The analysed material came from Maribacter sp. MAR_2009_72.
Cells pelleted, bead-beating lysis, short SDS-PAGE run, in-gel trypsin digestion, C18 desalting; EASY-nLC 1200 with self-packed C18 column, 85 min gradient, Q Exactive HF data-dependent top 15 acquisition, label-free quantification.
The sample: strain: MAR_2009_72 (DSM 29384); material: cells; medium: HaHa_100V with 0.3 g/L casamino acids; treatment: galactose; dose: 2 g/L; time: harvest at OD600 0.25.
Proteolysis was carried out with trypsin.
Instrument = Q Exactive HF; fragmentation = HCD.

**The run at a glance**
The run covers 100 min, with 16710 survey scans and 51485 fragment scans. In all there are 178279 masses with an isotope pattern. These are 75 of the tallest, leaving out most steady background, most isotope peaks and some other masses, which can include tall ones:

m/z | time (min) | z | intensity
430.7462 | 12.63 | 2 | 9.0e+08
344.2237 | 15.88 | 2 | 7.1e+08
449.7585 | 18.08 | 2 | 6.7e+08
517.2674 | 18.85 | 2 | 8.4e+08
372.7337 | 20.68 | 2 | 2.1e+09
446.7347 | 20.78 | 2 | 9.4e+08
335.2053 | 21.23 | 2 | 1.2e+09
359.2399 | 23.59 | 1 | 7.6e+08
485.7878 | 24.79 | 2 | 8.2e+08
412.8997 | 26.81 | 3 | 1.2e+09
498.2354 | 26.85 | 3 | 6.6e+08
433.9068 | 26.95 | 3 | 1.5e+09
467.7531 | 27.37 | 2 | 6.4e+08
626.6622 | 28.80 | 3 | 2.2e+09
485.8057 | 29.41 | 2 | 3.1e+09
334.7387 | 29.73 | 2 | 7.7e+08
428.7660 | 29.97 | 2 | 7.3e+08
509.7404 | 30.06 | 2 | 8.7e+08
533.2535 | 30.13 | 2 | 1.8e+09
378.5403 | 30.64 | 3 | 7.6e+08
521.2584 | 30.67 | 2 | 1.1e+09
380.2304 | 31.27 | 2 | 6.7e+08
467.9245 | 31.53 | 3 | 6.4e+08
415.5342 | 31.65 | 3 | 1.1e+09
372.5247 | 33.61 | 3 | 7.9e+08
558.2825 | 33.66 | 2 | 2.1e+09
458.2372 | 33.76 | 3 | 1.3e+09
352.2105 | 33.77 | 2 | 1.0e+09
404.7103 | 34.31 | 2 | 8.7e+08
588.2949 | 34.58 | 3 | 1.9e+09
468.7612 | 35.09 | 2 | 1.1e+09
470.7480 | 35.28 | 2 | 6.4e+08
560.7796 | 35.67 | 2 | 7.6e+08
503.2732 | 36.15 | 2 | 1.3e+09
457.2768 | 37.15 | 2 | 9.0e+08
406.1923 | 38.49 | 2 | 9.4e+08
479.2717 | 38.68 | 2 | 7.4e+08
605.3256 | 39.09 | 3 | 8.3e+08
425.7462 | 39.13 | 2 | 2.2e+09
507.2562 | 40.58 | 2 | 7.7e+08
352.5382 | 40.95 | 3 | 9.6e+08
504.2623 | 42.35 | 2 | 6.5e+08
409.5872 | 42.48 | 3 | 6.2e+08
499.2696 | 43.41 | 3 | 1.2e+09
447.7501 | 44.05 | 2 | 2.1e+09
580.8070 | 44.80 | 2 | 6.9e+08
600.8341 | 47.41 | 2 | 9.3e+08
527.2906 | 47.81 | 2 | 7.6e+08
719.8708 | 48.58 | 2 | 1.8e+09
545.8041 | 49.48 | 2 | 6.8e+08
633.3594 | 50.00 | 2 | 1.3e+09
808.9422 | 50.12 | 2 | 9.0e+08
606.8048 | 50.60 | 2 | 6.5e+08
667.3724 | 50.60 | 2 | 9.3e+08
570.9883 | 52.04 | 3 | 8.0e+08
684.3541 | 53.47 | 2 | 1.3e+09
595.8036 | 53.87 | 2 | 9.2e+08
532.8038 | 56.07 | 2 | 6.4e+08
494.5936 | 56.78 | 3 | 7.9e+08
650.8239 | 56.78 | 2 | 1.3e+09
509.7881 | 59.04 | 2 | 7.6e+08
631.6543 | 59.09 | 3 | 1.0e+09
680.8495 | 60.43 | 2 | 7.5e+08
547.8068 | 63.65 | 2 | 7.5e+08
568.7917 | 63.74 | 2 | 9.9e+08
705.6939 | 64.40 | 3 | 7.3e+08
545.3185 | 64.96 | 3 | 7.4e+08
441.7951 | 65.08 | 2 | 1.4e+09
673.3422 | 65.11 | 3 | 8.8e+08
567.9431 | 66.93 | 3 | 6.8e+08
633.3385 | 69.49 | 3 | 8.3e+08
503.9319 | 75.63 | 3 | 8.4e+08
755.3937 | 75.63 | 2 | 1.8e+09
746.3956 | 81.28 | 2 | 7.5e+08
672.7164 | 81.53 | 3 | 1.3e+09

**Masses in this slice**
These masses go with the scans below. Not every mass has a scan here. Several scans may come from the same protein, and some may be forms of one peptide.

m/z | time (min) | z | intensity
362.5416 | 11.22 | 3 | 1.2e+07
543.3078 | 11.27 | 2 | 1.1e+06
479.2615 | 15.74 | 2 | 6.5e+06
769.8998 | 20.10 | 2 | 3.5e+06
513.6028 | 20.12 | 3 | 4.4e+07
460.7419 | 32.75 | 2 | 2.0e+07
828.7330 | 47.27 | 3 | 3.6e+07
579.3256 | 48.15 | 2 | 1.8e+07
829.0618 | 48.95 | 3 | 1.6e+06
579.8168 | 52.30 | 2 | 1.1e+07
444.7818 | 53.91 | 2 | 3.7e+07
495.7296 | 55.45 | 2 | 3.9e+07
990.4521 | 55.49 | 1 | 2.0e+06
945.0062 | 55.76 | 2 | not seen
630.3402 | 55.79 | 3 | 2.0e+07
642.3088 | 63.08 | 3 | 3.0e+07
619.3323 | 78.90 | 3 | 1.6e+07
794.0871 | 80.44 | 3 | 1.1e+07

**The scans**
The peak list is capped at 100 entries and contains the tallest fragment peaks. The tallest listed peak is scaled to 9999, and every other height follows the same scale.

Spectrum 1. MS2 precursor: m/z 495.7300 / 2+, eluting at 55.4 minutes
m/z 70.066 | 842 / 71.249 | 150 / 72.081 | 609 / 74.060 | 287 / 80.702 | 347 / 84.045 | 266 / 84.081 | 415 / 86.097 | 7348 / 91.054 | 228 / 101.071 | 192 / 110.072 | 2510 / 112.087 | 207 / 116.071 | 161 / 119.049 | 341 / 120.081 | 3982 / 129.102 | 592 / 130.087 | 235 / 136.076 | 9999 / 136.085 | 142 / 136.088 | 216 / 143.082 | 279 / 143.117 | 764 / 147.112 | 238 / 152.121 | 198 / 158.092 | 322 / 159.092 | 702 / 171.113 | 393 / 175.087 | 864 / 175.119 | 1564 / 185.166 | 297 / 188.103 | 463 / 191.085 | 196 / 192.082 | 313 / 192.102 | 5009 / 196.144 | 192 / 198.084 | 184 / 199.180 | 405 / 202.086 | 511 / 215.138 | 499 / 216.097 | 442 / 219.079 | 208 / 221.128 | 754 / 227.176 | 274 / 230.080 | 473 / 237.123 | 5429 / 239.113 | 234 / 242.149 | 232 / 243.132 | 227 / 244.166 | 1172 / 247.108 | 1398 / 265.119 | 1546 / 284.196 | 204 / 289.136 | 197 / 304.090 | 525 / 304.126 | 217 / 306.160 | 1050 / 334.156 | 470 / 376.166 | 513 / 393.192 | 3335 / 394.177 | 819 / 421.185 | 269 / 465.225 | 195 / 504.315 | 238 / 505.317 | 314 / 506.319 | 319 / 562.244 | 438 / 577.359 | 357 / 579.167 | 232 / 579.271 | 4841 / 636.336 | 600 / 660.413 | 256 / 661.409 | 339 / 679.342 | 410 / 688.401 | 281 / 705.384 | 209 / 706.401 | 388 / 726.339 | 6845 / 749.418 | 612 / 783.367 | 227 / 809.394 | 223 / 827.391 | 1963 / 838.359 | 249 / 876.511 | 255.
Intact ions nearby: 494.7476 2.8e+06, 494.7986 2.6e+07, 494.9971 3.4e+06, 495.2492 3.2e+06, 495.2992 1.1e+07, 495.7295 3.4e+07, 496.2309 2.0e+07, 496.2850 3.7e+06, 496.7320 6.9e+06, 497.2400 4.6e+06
Ranking:
1. YTFWSMR	0.99
Source protein: a variant or close relative of Exodeoxyribonuclease-3 (SAMN05192540_1262, A0A1H4LCA1, Maribacter dokdonensis)
Peak annotations:
74.06	imm T
112.09	imm R-NH3
120.08	imm F
136.08	imm Y
158.09	y1-NH3
159.09	imm W
175.12	y1
191.09	int(SM-CO)
219.08	int(SM)
237.12	a2
247.11	b2-H2O
265.12	b2
289.14	y2-NH3
306.16	y2
334.16	int(FW)
376.17	y3-NH3
393.19	y3
394.18	b3-H2O
421.19	int(FWS)
562.24	y4-NH3
579.27	y4
726.34	y5
827.39	y6

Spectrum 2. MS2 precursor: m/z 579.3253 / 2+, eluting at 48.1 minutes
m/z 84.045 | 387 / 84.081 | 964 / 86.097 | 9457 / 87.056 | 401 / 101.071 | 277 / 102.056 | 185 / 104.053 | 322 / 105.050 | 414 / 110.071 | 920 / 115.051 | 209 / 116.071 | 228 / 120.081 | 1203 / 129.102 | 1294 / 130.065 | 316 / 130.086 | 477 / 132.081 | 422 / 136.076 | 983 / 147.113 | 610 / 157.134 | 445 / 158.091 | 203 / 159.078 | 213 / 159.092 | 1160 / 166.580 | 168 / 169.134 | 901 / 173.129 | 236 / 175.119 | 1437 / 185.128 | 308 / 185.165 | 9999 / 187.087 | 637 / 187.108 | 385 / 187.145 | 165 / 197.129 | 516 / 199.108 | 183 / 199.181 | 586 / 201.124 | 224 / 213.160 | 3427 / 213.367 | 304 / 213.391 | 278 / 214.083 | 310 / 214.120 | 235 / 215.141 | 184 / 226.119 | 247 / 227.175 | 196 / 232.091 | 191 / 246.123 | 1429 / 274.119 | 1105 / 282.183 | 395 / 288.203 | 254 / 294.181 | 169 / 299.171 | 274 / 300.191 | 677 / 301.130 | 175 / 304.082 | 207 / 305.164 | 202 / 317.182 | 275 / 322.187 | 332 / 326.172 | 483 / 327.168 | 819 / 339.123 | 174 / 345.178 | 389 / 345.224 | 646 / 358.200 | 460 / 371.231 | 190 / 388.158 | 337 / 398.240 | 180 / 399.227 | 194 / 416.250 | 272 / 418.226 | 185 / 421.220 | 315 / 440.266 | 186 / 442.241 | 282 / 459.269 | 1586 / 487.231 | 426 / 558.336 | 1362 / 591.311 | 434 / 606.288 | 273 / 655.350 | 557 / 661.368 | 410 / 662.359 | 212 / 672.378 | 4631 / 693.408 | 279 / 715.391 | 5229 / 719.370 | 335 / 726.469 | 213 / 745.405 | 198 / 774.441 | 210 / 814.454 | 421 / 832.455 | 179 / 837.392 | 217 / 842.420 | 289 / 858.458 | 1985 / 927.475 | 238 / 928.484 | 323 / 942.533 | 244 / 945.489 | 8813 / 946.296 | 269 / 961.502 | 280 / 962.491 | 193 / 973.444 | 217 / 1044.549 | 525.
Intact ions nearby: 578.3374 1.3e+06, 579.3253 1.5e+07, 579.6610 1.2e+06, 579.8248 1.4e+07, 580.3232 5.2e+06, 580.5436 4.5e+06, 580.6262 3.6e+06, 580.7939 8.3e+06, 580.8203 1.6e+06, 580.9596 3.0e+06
Ranking:
1. LVSWNVNGIR	0.99
Source protein: Exodeoxyribonuclease-3 (SAMN05192540_1262, A0A1H4LCA1, Maribacter dokdonensis)
Peak annotations:
86.10	imm L/I
87.06	imm N
158.09	y1-NH3
159.09	imm W
175.12	y1
185.17	a2
187.11	int(VS)
213.16	b2
214.12	int(NV)
246.12	int(SW-CO)
274.12	int(SW)
282.18	b3-H2O
288.20	y2
300.19	b3
301.13	int(WN)
345.22	y3
388.16	int(SWN)
421.22	y7-NH3²⁺
442.24	y4-NH3
459.27	y4
487.23	int(VSWN)
558.34	y5
655.35	y6-NH3
672.38	y6
858.46	y7
927.48	y8-H2O
945.49	y8
1044.55	y9

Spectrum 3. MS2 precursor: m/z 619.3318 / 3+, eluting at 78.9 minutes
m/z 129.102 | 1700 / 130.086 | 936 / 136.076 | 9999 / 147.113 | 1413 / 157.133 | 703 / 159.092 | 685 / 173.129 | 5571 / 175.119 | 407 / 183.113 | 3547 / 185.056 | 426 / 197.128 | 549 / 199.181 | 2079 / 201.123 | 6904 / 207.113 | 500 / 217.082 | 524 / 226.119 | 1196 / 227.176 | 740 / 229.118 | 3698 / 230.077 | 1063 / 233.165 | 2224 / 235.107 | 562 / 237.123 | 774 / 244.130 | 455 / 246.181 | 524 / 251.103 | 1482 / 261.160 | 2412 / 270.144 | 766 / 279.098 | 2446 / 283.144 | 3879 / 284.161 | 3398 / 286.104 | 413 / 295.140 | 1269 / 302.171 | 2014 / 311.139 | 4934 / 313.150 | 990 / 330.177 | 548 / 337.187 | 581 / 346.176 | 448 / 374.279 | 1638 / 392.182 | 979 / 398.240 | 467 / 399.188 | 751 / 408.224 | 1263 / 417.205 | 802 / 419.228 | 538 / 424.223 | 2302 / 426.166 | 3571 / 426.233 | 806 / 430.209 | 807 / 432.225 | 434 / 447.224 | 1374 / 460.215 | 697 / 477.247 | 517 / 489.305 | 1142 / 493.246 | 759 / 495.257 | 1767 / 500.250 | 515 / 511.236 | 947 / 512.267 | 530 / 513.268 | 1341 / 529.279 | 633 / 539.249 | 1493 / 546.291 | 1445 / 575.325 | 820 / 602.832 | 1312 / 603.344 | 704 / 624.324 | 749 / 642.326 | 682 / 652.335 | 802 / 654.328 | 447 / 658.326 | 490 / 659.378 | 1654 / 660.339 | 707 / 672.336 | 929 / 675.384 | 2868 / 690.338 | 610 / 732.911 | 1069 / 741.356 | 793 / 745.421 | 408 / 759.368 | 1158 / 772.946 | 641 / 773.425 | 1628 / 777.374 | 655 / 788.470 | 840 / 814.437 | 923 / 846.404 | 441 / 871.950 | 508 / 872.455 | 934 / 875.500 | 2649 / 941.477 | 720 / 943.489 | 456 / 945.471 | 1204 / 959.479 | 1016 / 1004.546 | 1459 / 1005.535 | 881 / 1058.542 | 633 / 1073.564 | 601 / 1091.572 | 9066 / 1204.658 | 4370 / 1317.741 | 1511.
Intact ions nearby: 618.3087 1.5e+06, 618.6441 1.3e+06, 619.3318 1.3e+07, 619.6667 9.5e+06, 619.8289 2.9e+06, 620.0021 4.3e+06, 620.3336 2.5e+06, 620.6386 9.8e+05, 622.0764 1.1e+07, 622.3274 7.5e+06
Ranking: no reliable match

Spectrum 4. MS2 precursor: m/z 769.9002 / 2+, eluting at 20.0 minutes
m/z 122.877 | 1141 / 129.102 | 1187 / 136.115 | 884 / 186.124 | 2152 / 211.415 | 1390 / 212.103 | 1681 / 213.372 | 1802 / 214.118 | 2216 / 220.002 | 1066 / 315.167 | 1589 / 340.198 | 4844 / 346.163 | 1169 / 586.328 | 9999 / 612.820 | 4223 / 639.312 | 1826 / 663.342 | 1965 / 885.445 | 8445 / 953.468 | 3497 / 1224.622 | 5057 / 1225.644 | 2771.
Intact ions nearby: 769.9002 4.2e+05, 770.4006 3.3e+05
Ranking:
1. NVTPNKPSDPNSIR	0.90
Peak annotations:
186.12	a2
212.10	int(PN)
214.12	b2
315.17	b3
340.20	int(PNK)
586.33	y5
612.82	y11²⁺
639.31	int(PNKPSD)
663.34	y12²⁺
885.45	y8
953.47	b9
1224.62	y11

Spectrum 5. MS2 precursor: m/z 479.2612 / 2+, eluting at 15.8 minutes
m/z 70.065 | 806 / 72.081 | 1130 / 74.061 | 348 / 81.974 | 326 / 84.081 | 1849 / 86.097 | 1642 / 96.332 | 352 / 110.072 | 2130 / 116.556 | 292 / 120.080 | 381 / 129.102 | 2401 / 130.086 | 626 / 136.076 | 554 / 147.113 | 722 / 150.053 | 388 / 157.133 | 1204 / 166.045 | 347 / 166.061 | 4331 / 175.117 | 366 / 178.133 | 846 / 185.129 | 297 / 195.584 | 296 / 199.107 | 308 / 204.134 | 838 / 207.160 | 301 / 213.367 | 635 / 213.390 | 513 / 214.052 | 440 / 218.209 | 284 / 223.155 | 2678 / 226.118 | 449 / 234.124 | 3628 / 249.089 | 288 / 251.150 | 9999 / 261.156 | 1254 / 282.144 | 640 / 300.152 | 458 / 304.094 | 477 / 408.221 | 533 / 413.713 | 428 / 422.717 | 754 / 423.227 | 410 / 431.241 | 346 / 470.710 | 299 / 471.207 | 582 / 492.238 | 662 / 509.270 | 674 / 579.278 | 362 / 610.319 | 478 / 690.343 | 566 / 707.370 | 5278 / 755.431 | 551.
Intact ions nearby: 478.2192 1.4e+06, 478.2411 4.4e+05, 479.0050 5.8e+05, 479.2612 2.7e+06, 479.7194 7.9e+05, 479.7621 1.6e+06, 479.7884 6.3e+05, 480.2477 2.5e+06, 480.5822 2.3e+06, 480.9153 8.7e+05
Ranking:
1. LHPTTFNK	0.99
Source protein: Exodeoxyribonuclease-3 (SAMN05192540_1262, A0A1H4LCA1, Maribacter dokdonensis)
Peak annotations:
70.07	imm P
74.06	imm T
84.08	imm K-NH3
86.10	imm L/I
110.07	imm H
120.08	imm F
129.10	y1-H2O
130.09	y1-NH3
147.11	y1
199.11	int(PT)
223.16	a2
251.15	b2
261.16	y2
408.22	y3
413.71	y7-H2O²⁺
422.72	y7²⁺
431.24	b4-H2O
492.24	y4-NH3
509.27	y4
610.32	y5
690.34	y6-NH3
707.37	y6

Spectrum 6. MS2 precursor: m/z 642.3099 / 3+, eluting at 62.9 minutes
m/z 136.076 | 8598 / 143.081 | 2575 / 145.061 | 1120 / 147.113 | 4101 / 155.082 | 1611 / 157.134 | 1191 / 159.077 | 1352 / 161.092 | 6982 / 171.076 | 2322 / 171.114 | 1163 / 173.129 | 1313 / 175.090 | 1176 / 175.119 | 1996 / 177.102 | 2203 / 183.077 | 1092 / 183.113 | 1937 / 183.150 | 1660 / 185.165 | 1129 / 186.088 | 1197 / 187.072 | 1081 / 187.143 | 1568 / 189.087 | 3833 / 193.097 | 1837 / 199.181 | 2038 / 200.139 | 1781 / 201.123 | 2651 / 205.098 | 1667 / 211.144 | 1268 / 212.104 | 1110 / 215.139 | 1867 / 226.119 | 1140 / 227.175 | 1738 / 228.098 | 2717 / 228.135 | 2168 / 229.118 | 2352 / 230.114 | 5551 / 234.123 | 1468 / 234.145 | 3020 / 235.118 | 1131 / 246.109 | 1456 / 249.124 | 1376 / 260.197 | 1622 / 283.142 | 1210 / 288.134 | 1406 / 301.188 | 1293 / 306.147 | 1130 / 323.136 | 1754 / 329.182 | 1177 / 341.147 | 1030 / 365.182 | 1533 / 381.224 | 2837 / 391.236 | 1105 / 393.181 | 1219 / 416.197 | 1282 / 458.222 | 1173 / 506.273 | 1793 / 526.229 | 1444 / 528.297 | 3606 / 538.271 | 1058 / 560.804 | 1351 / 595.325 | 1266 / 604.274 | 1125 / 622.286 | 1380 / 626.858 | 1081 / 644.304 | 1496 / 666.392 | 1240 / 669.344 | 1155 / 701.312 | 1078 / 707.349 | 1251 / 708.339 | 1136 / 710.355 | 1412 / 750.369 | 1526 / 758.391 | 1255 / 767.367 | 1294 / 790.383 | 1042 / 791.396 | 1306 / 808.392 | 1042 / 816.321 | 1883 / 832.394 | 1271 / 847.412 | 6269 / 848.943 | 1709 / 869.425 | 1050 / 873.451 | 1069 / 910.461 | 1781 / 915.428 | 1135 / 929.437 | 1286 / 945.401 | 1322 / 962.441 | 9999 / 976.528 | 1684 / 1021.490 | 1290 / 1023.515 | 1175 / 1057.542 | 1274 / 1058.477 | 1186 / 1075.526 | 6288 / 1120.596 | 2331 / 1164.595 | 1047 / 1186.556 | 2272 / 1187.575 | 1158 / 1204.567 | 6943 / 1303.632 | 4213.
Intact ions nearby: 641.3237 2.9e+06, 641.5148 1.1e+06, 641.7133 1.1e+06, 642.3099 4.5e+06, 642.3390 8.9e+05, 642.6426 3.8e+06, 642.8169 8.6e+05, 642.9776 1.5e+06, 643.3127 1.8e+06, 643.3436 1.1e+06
Ranking:
1. TSGFTQVEIDGFDHMLK	0.99
Source protein: Exodeoxyribonuclease-3 (SAMN05192540_1262, A0A1H4LCA1, Maribacter dokdonensis)
Peak annotations:
147.11	y1
161.09	a2
171.08	b2-H2O
189.09	b2
228.10	b3-H2O
246.11	b3
260.20	y2
288.13	int(GFT-H2O)
306.15	int(GFT)
329.18	int(TQV)
365.18	a4
391.24	y3
393.18	b4
458.22	int(TQVE)
528.30	y4
538.27	y9²⁺
604.27	b6-H2O
622.29	b6
707.35	y12-H2O²⁺
847.41	y7
962.44	y8
1075.53	y9
1186.56	y10-H2O
1204.57	y10
1303.63	y11

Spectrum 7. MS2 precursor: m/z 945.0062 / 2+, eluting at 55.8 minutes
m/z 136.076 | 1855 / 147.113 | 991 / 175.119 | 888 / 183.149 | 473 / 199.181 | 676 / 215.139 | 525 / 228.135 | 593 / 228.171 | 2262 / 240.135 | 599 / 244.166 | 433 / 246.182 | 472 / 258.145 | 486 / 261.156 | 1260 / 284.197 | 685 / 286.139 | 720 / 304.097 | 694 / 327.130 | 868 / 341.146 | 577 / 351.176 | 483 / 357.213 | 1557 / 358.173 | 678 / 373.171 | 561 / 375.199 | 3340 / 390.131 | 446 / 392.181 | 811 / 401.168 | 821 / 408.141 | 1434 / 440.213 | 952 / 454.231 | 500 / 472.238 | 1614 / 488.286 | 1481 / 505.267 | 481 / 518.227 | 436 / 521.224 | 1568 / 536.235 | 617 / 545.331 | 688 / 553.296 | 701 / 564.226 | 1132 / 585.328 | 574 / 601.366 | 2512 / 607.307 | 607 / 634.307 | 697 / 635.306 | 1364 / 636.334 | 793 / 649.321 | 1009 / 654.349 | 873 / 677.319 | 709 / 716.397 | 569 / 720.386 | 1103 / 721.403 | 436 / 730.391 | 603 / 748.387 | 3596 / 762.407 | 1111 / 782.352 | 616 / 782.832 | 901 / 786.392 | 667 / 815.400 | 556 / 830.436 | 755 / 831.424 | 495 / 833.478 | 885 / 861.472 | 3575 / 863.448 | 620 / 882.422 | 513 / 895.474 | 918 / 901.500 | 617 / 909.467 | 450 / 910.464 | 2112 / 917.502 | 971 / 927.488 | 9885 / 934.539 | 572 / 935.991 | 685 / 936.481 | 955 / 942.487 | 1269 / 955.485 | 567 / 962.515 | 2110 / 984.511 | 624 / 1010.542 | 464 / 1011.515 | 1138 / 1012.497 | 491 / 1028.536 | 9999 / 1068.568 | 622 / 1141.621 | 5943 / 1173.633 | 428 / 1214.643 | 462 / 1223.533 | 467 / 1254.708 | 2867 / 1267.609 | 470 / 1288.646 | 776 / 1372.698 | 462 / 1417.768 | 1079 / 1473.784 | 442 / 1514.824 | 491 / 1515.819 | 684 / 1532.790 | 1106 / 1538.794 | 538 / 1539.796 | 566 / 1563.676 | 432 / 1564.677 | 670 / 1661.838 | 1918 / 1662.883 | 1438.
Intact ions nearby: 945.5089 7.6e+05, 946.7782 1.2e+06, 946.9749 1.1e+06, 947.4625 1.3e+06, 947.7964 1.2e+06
Ranking:
1. VKEDYLITPNDLINNK	0.99
Peak annotations:
136.08	imm Y
147.11	y1
215.14	int(IT)
228.14	int(IN)
228.17	b2
240.14	int(KE-H2O)
258.15	int(KE)
261.16	y2
327.13	int(PND)
357.21	b3
358.17	y3-NH3
373.17	int(KED)
375.20	y3
390.13	int(EDY-H2O)
392.18	int(DYL)
408.14	int(EDY)
440.21	int(PNDL)
454.23	b4-H2O
472.24	b4
488.29	y4
505.27	int(DYLI)
521.22	int(EDYL)
536.24	int(KEDY)
553.30	int(PNDLI)
601.37	y5
607.31	a5
635.31	b5
716.40	y6
748.39	b6
830.44	y7
831.42	y14²⁺
833.48	a7
861.47	b7
863.45	b15-NH3²⁺
895.47	y15²⁺
910.46	y8-NH3
927.49	y8
935.99	precursor-H2O²⁺
936.48	precursor-NH3²⁺
962.52	b8
1011.52	y9-NH3
1028.54	y9
1141.62	y10
1254.71	y11
1288.65	b11
1417.77	y12
1514.82	b13
1515.82	b13 iso1
1532.79	y13
1661.84	y14

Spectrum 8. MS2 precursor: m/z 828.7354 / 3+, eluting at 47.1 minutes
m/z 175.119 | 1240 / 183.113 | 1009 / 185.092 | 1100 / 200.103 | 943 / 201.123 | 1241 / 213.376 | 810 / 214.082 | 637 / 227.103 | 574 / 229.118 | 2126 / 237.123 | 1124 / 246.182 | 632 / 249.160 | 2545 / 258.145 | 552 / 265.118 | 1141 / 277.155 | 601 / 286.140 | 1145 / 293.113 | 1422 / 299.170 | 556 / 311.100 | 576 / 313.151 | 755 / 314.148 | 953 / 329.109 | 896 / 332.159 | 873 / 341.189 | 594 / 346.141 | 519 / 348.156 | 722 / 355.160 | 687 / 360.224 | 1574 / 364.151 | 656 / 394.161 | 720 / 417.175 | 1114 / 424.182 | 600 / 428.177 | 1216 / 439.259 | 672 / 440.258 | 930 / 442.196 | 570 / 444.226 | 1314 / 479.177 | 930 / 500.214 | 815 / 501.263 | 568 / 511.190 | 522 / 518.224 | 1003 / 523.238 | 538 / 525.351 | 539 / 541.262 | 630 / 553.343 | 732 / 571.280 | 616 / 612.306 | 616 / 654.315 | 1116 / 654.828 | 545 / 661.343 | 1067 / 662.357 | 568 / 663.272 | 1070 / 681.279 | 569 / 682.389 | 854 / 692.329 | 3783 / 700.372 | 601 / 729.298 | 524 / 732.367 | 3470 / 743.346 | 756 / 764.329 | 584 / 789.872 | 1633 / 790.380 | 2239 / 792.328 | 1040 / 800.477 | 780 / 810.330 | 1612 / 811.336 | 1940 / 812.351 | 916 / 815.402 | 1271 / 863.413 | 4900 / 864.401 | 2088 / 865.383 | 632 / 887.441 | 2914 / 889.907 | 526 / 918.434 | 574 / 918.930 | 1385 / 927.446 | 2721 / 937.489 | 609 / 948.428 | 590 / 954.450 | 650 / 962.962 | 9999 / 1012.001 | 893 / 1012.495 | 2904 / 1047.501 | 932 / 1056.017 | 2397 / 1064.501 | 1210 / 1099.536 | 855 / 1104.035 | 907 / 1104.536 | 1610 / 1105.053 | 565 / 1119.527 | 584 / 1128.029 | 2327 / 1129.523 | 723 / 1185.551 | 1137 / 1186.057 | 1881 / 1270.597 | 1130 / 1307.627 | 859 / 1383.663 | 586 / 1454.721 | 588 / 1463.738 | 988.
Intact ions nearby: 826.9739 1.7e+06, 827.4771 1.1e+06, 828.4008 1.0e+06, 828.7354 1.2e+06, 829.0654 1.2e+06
Ranking:
1. LDGSSVAQFDGVSRPYSNAGDNVK via the M+1 peak	0.99
Peak annotations:
200.10	int(AQ)
201.12	a2
229.12	b2
246.18	y2
258.15	a3
286.14	b3
299.17	int(VAQ)
348.16	int(PYS)
355.16	b4-H2O
360.22	y3
440.26	int(VSRP)
442.20	b5-H2O
541.26	b6-H2O
612.31	b7-H2O
654.32	y12²⁺
732.37	y14²⁺
789.87	y15²⁺
790.38	y15²⁺ iso1
863.41	y16²⁺
887.44	b9-H2O
918.43	y17-H2O²⁺
918.93	y17-NH3²⁺
927.45	y17²⁺
954.45	y18-NH3²⁺
962.96	y18²⁺
1012.50	y19²⁺
1047.50	y20-NH3²⁺
1056.02	y20²⁺
1064.50	y10
1099.54	y21²⁺
1119.53	b22²⁺
1128.03	y22²⁺
1185.55	y23²⁺
1186.06	y23²⁺ iso1
1307.63	y12
1463.74	y14

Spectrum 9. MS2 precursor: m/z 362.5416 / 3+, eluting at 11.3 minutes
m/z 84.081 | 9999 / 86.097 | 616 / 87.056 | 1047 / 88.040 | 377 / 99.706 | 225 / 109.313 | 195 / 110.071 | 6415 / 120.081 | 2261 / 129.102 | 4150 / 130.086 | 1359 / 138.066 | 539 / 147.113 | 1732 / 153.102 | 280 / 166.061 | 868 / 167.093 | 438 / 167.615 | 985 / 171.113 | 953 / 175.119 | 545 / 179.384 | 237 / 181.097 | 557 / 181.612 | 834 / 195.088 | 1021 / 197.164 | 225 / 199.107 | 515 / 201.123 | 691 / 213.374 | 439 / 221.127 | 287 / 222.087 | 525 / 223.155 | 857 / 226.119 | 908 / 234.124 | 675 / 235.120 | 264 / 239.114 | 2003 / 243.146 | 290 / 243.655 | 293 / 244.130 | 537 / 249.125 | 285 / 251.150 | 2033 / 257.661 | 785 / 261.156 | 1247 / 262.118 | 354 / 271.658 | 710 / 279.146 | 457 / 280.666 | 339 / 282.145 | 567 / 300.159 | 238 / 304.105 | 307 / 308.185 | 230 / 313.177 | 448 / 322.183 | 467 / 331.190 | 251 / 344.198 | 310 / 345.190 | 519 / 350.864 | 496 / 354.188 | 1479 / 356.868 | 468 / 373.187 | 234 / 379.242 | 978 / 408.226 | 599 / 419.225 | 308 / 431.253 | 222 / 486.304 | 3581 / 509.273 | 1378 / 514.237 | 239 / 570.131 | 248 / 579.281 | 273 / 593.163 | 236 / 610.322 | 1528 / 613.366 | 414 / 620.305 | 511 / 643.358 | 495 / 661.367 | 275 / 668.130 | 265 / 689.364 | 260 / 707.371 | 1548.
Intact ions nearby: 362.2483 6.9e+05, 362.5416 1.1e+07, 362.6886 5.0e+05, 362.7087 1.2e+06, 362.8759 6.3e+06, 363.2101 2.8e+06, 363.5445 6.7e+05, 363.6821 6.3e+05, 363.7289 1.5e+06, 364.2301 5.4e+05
Against scan 5, this peptide measures about 128.10 Da heavier. Shared peaks include scan 5's y1, y2, y3, y4, y5 and y6. Shifted by that mass: scan 5's b2 to 379.24 (b3 here).
Ranking:
1. KLHPTTFNK	0.99
Source protein: Exodeoxyribonuclease-3 (SAMN05192540_1262, A0A1H4LCA1, Maribacter dokdonensis)
Peak annotations:
84.08	imm K-NH3
86.10	imm L/I
87.06	imm N
110.07	imm H
120.08	imm F
129.10	y1-H2O
130.09	y1-NH3
147.11	y1
181.61	b3-NH3²⁺
243.15	y2-H2O
244.13	y2-NH3
261.16	y2
280.67	b5-NH3²⁺
331.19	b6-NH3²⁺
345.19	y6-H2O²⁺
354.19	y6²⁺
356.87	precursor-NH3³⁺
379.24	b3
408.23	y3
509.27	y4
610.32	y5
661.37	b6-NH3
689.36	y6-H2O
707.37	y6

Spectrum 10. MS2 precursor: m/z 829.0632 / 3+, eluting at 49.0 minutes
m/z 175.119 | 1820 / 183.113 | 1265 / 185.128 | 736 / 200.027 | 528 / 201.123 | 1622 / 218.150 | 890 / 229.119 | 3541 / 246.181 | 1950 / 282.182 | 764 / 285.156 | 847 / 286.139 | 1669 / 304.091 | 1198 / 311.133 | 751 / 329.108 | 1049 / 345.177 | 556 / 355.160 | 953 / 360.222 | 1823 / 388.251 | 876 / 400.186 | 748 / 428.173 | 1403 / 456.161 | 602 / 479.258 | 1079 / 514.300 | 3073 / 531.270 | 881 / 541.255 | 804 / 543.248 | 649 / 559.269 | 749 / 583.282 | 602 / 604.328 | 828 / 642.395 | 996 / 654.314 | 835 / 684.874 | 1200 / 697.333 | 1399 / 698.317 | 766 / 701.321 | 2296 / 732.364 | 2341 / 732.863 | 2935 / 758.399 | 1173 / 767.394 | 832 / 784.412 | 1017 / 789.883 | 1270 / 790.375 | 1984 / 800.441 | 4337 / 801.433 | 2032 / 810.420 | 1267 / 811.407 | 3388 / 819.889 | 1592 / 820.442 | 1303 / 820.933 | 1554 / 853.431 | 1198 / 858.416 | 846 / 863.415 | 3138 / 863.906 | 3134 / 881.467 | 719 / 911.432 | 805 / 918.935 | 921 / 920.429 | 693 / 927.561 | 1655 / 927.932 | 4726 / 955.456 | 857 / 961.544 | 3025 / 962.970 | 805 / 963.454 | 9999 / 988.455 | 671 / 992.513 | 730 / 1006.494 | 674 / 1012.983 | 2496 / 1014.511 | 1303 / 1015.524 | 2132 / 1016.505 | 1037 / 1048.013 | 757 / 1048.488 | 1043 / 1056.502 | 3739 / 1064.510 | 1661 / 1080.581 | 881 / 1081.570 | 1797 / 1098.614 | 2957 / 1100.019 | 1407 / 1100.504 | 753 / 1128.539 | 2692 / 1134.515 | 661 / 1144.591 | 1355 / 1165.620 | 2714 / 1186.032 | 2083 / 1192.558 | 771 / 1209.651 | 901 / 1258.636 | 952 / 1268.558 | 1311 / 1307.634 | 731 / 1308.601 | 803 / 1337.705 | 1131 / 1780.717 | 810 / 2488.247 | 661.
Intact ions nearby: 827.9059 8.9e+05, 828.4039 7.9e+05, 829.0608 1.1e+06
Ranking:
1. LDGSSVAQ[Deamidated]FDGVSRPYSNAGDNVK via the M+1 peak	0.90
Peak annotations:
201.12	a2
229.12	b2
246.18	y2
286.14	b3
345.18	int(SSVA)
355.16	b4-H2O
360.22	y3
541.26	b6-H2O
559.27	b6
654.31	y12²⁺
732.36	y14²⁺
732.86	y14²⁺ iso1
789.88	y15²⁺
863.42	y16²⁺
918.94	y17-H2O²⁺
927.93	y17²⁺
963.45	y18²⁺
1012.98	y19²⁺
1056.50	y20²⁺
1064.51	y10
1100.02	y21²⁺
1128.54	y22²⁺
1186.03	y23²⁺
1307.63	y12

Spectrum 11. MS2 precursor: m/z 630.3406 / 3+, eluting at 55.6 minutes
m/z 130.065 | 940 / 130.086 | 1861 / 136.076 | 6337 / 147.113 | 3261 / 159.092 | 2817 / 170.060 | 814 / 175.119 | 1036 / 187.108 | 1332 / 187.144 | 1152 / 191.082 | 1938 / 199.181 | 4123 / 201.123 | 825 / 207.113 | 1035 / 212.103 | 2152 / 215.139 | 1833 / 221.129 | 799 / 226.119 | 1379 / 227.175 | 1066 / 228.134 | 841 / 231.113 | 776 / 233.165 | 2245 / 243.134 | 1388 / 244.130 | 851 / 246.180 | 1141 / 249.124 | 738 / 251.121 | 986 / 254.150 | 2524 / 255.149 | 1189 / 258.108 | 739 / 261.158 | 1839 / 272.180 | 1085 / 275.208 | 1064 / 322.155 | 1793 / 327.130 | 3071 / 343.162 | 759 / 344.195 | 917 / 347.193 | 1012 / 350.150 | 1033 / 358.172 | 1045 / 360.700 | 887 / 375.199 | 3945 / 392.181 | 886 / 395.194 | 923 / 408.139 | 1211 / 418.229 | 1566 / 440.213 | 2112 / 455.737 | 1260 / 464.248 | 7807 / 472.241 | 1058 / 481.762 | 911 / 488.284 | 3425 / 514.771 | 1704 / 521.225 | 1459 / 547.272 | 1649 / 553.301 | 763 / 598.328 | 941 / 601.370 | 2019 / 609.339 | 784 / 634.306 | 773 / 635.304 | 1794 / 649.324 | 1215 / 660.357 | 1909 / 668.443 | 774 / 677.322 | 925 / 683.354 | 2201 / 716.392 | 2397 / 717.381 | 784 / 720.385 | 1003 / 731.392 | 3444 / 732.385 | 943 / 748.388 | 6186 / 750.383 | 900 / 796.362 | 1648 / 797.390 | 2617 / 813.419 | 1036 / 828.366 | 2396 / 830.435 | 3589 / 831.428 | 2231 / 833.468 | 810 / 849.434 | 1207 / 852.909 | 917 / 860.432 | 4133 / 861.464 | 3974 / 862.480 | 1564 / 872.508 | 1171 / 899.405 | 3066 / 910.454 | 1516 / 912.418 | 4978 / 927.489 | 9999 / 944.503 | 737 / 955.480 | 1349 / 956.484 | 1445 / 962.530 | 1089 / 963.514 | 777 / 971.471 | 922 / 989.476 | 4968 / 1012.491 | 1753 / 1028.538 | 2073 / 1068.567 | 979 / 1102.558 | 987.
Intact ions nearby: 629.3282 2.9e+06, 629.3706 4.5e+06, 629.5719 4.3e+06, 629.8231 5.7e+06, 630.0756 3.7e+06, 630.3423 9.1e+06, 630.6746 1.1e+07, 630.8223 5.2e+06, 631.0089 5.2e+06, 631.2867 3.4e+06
Same neutral mass as scan 7, in a different charge state and at about the same time. Shared peaks include scan 7's y3, y4, y5, y6, y7, y8, y9 and y14²⁺.
Ranking:
1. VKEDYLITPNDLINNK	0.99
Peak annotations:
130.09	y1-NH3
136.08	imm Y
147.11	y1
244.13	y2-NH3
261.16	y2
327.13	int(PND)
343.16	int(NDL)
358.17	y3-NH3
375.20	y3
392.18	int(DYL)
408.14	int(EDY)
440.21	int(PNDL)
455.74	y8-NH3²⁺
464.25	y8²⁺
472.24	b4
481.76	b8²⁺
488.28	y4
514.77	y9²⁺
521.23	int(EDYL)
553.30	int(PNDLI)
601.37	y5
635.30	b5
716.39	y6
748.39	b6
813.42	y7-NH3
830.44	y7
831.43	y14²⁺
861.46	b7
910.45	y8-NH3
927.49	y8
944.50	b8-H2O
962.53	b8
1028.54	y9

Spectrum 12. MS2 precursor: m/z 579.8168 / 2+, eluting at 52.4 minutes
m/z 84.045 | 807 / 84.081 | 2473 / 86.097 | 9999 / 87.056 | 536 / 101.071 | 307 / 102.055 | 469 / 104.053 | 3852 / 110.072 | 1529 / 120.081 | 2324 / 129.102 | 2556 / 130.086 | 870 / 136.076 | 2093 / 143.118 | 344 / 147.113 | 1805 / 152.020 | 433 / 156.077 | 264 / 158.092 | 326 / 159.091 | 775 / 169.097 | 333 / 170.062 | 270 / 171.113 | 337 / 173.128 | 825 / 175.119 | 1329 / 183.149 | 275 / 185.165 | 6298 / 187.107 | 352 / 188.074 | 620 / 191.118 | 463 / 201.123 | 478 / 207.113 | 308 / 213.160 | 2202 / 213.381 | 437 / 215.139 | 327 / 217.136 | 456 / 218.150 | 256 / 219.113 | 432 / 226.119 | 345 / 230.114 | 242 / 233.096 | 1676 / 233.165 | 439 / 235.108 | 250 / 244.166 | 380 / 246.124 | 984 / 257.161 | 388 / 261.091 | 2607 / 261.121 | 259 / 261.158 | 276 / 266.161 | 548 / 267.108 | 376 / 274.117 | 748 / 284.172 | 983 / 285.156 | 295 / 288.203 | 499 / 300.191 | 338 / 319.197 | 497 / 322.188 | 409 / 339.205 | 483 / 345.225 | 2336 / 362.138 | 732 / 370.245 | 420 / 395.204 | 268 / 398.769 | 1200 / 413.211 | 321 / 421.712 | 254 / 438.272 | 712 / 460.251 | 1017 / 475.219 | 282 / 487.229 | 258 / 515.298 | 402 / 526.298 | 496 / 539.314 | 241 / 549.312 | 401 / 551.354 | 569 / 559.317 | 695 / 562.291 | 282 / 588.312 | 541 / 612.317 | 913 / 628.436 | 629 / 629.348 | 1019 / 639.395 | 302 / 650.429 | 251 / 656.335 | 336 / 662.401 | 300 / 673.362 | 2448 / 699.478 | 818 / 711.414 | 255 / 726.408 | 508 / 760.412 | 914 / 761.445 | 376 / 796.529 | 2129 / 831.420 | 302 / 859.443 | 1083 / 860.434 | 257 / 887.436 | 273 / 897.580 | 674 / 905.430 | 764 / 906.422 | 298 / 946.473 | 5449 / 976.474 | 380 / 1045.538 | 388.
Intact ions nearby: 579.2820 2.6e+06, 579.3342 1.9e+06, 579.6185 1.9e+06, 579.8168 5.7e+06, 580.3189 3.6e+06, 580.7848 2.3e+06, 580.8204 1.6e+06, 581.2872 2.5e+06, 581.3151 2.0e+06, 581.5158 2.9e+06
Against scan 2, the neutral mass is about 0.98 Da heavier. The peaks in common include that scan's b2, b3, y1, y2 and y3. Moved by the same mass: scan 2's y4 to 460.25, y5 to 559.32, y6 to 673.36, y7 to 859.44, y8 to 946.47.
Ranking:
1. LVSWNVN[Deamidated]GIR	0.99
Source protein: Exodeoxyribonuclease-3 (SAMN05192540_1262, A0A1H4LCA1, Maribacter dokdonensis)
Peak annotations:
86.10	imm L/I
87.06	imm N
158.09	y1-NH3
159.09	imm W
175.12	y1
185.17	a2
213.16	b2
288.20	y2
300.19	b3
345.23	y3
421.71	y7-NH3²⁺
460.25	y4
487.23	int(VSWN)
559.32	y5
656.34	y6-NH3
673.36	y6
859.44	y7
946.47	y8
1045.54	y9

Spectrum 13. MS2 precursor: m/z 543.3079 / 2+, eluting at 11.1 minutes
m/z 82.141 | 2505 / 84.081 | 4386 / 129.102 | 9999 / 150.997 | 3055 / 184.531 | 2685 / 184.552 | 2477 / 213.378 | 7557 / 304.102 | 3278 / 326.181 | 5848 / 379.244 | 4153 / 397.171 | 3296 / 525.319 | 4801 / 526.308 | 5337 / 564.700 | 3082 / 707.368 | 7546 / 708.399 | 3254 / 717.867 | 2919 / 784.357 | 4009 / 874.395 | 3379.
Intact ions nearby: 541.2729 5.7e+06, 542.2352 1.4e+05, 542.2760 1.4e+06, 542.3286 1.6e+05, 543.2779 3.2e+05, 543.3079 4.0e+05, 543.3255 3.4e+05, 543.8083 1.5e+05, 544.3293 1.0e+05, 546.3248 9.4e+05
Ranking:
1. KLHPTTFNK	0.60
2. something unlisted	0.40
Source protein: Exodeoxyribonuclease-3 (SAMN05192540_1262, A0A1H4LCA1, Maribacter dokdonensis), if the peptide is right
Peak annotations:
84.08	imm K-NH3
129.10	y1-H2O
379.24	b3
707.37	y6

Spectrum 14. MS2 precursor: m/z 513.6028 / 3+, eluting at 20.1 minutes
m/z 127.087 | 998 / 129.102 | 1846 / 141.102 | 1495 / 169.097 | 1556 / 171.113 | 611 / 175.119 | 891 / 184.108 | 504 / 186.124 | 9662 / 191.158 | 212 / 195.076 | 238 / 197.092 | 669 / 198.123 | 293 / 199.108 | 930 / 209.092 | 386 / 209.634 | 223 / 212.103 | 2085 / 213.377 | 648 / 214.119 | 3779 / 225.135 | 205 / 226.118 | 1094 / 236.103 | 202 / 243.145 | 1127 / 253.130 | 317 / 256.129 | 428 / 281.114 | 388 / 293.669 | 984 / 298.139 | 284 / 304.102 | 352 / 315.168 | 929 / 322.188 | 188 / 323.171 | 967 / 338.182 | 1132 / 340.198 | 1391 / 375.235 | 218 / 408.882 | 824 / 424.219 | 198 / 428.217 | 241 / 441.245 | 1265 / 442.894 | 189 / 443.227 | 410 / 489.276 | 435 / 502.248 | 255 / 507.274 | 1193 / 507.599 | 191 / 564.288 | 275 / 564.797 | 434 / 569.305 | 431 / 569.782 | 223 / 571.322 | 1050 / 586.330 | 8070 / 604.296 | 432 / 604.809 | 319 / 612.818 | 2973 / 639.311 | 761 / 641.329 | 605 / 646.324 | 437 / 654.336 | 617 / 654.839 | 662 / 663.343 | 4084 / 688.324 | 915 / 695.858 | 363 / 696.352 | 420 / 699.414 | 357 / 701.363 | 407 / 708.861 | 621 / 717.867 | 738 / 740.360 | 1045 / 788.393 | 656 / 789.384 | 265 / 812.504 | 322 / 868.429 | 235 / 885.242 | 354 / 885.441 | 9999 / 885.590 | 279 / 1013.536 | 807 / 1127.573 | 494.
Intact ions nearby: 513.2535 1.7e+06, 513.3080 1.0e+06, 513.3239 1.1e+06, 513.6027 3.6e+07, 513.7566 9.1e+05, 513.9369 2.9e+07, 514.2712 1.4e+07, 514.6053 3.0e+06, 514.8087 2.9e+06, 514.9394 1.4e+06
Same neutral mass as scan 4, at another charge and at about the same time. Shared peaks include that scan's b2, b3, y5, y8, y11²⁺ and y12²⁺.
Ranking:
1. NVTPNKPSDPNSIR	0.99
Peak annotations:
171.11	int(TP-CO)
175.12	y1
184.11	int(PN-CO)
186.12	a2
197.09	b2-NH3
199.11	int(TP)
212.10	int(PN)
214.12	b2
243.15	int(NK)
293.67	y5²⁺
298.14	b3-NH3
315.17	b3
340.20	int(PNK)
375.24	y3
408.88	y11³⁺
428.22	int(KPSD)
441.25	int(TPNK)
443.23	y8²⁺
489.28	y4
507.27	y9²⁺
507.60	precursor-H2O³⁺
564.29	y10²⁺
569.31	y5-NH3
586.33	y5
604.30	y11-NH3²⁺
612.82	y11²⁺
639.31	int(PNKPSD)
654.34	y12-H2O²⁺
654.84	y12-NH3²⁺
663.34	y12²⁺
701.36	y6
788.39	y7
868.43	y8-NH3
885.44	y8
1013.54	y9
1127.57	y10

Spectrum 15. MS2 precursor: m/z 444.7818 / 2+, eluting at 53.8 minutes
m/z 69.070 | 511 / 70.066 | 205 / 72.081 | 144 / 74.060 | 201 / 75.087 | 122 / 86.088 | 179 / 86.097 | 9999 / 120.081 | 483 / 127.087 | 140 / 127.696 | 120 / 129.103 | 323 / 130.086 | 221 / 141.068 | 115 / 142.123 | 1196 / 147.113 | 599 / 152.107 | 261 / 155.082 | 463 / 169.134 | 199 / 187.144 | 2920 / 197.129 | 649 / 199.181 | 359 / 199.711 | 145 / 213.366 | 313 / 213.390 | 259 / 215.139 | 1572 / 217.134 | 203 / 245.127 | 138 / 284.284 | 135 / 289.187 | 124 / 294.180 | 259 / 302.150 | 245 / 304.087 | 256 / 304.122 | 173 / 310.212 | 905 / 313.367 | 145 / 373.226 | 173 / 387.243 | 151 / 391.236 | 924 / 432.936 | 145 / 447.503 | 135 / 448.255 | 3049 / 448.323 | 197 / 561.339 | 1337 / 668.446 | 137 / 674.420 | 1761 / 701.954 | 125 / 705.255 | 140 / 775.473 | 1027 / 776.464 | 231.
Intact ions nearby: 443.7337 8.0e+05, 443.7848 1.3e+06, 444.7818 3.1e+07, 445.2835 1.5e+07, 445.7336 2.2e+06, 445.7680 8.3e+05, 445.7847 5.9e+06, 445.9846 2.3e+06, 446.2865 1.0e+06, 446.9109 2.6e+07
Ranking:
1. ITLIGPFK	0.99
Peak annotations:
70.07	imm P
74.06	imm T
86.10	imm L/I
120.08	imm F
127.09	int(GP-CO)
129.10	y1-H2O
130.09	y1-NH3
147.11	y1
155.08	int(GP)
187.14	a2
197.13	b2-H2O
215.14	b2
217.13	int(PF-CO)
245.13	int(PF)
294.18	y2
302.15	int(GPF)
310.21	b3-H2O
373.23	y3-H2O
391.24	y3
448.26	y4
561.34	y5
674.42	y6
775.47	y7

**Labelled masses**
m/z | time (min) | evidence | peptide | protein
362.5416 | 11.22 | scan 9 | KLHPTTFNK | Exodeoxyribonuclease-3 (A0A1H4LCA1)
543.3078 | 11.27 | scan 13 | KLHPTTFNK (uncertain) | Exodeoxyribonuclease-3 (A0A1H4LCA1), if the peptide is right
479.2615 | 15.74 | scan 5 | LHPTTFNK | Exodeoxyribonuclease-3 (A0A1H4LCA1)
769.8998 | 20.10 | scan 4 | NVTPNKPSDPNSIR | -
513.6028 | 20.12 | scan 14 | NVTPNKPSDPNSIR | -
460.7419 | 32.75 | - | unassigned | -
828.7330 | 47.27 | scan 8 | LDGSSVAQFDGVSRPYSNAGDNVK via the M+1 peak | -
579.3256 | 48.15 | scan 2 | LVSWNVNGIR | Exodeoxyribonuclease-3 (A0A1H4LCA1)
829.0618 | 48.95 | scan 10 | LDGSSVAQ[Deamidated]FDGVSRPYSNAGDNVK via the M+1 peak | -
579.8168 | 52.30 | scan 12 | LVSWNVN[Deamidated]GIR | Exodeoxyribonuclease-3 (A0A1H4LCA1)
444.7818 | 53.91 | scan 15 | ITLIGPFK | -
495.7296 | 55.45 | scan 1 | YTFWSMR | a variant or close relative of Exodeoxyribonuclease-3 (A0A1H4LCA1)
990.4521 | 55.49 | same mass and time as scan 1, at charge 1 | YTFWSMR | a variant or close relative of Exodeoxyribonuclease-3 (A0A1H4LCA1)
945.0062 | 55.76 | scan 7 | VKEDYLITPNDLINNK | -
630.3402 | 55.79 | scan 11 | VKEDYLITPNDLINNK | -
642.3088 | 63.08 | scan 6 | TSGFTQVEIDGFDHMLK | Exodeoxyribonuclease-3 (A0A1H4LCA1)
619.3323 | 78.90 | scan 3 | unassigned | -
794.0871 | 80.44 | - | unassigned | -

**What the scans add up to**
- Scans 1, 2, 5, 6, 9 and 12: 5 peptides of Exodeoxyribonuclease-3 (SAMN05192540_1262, A0A1H4LCA1, Maribacter dokdonensis) or of its close relatives. Scan 13 may belong here too.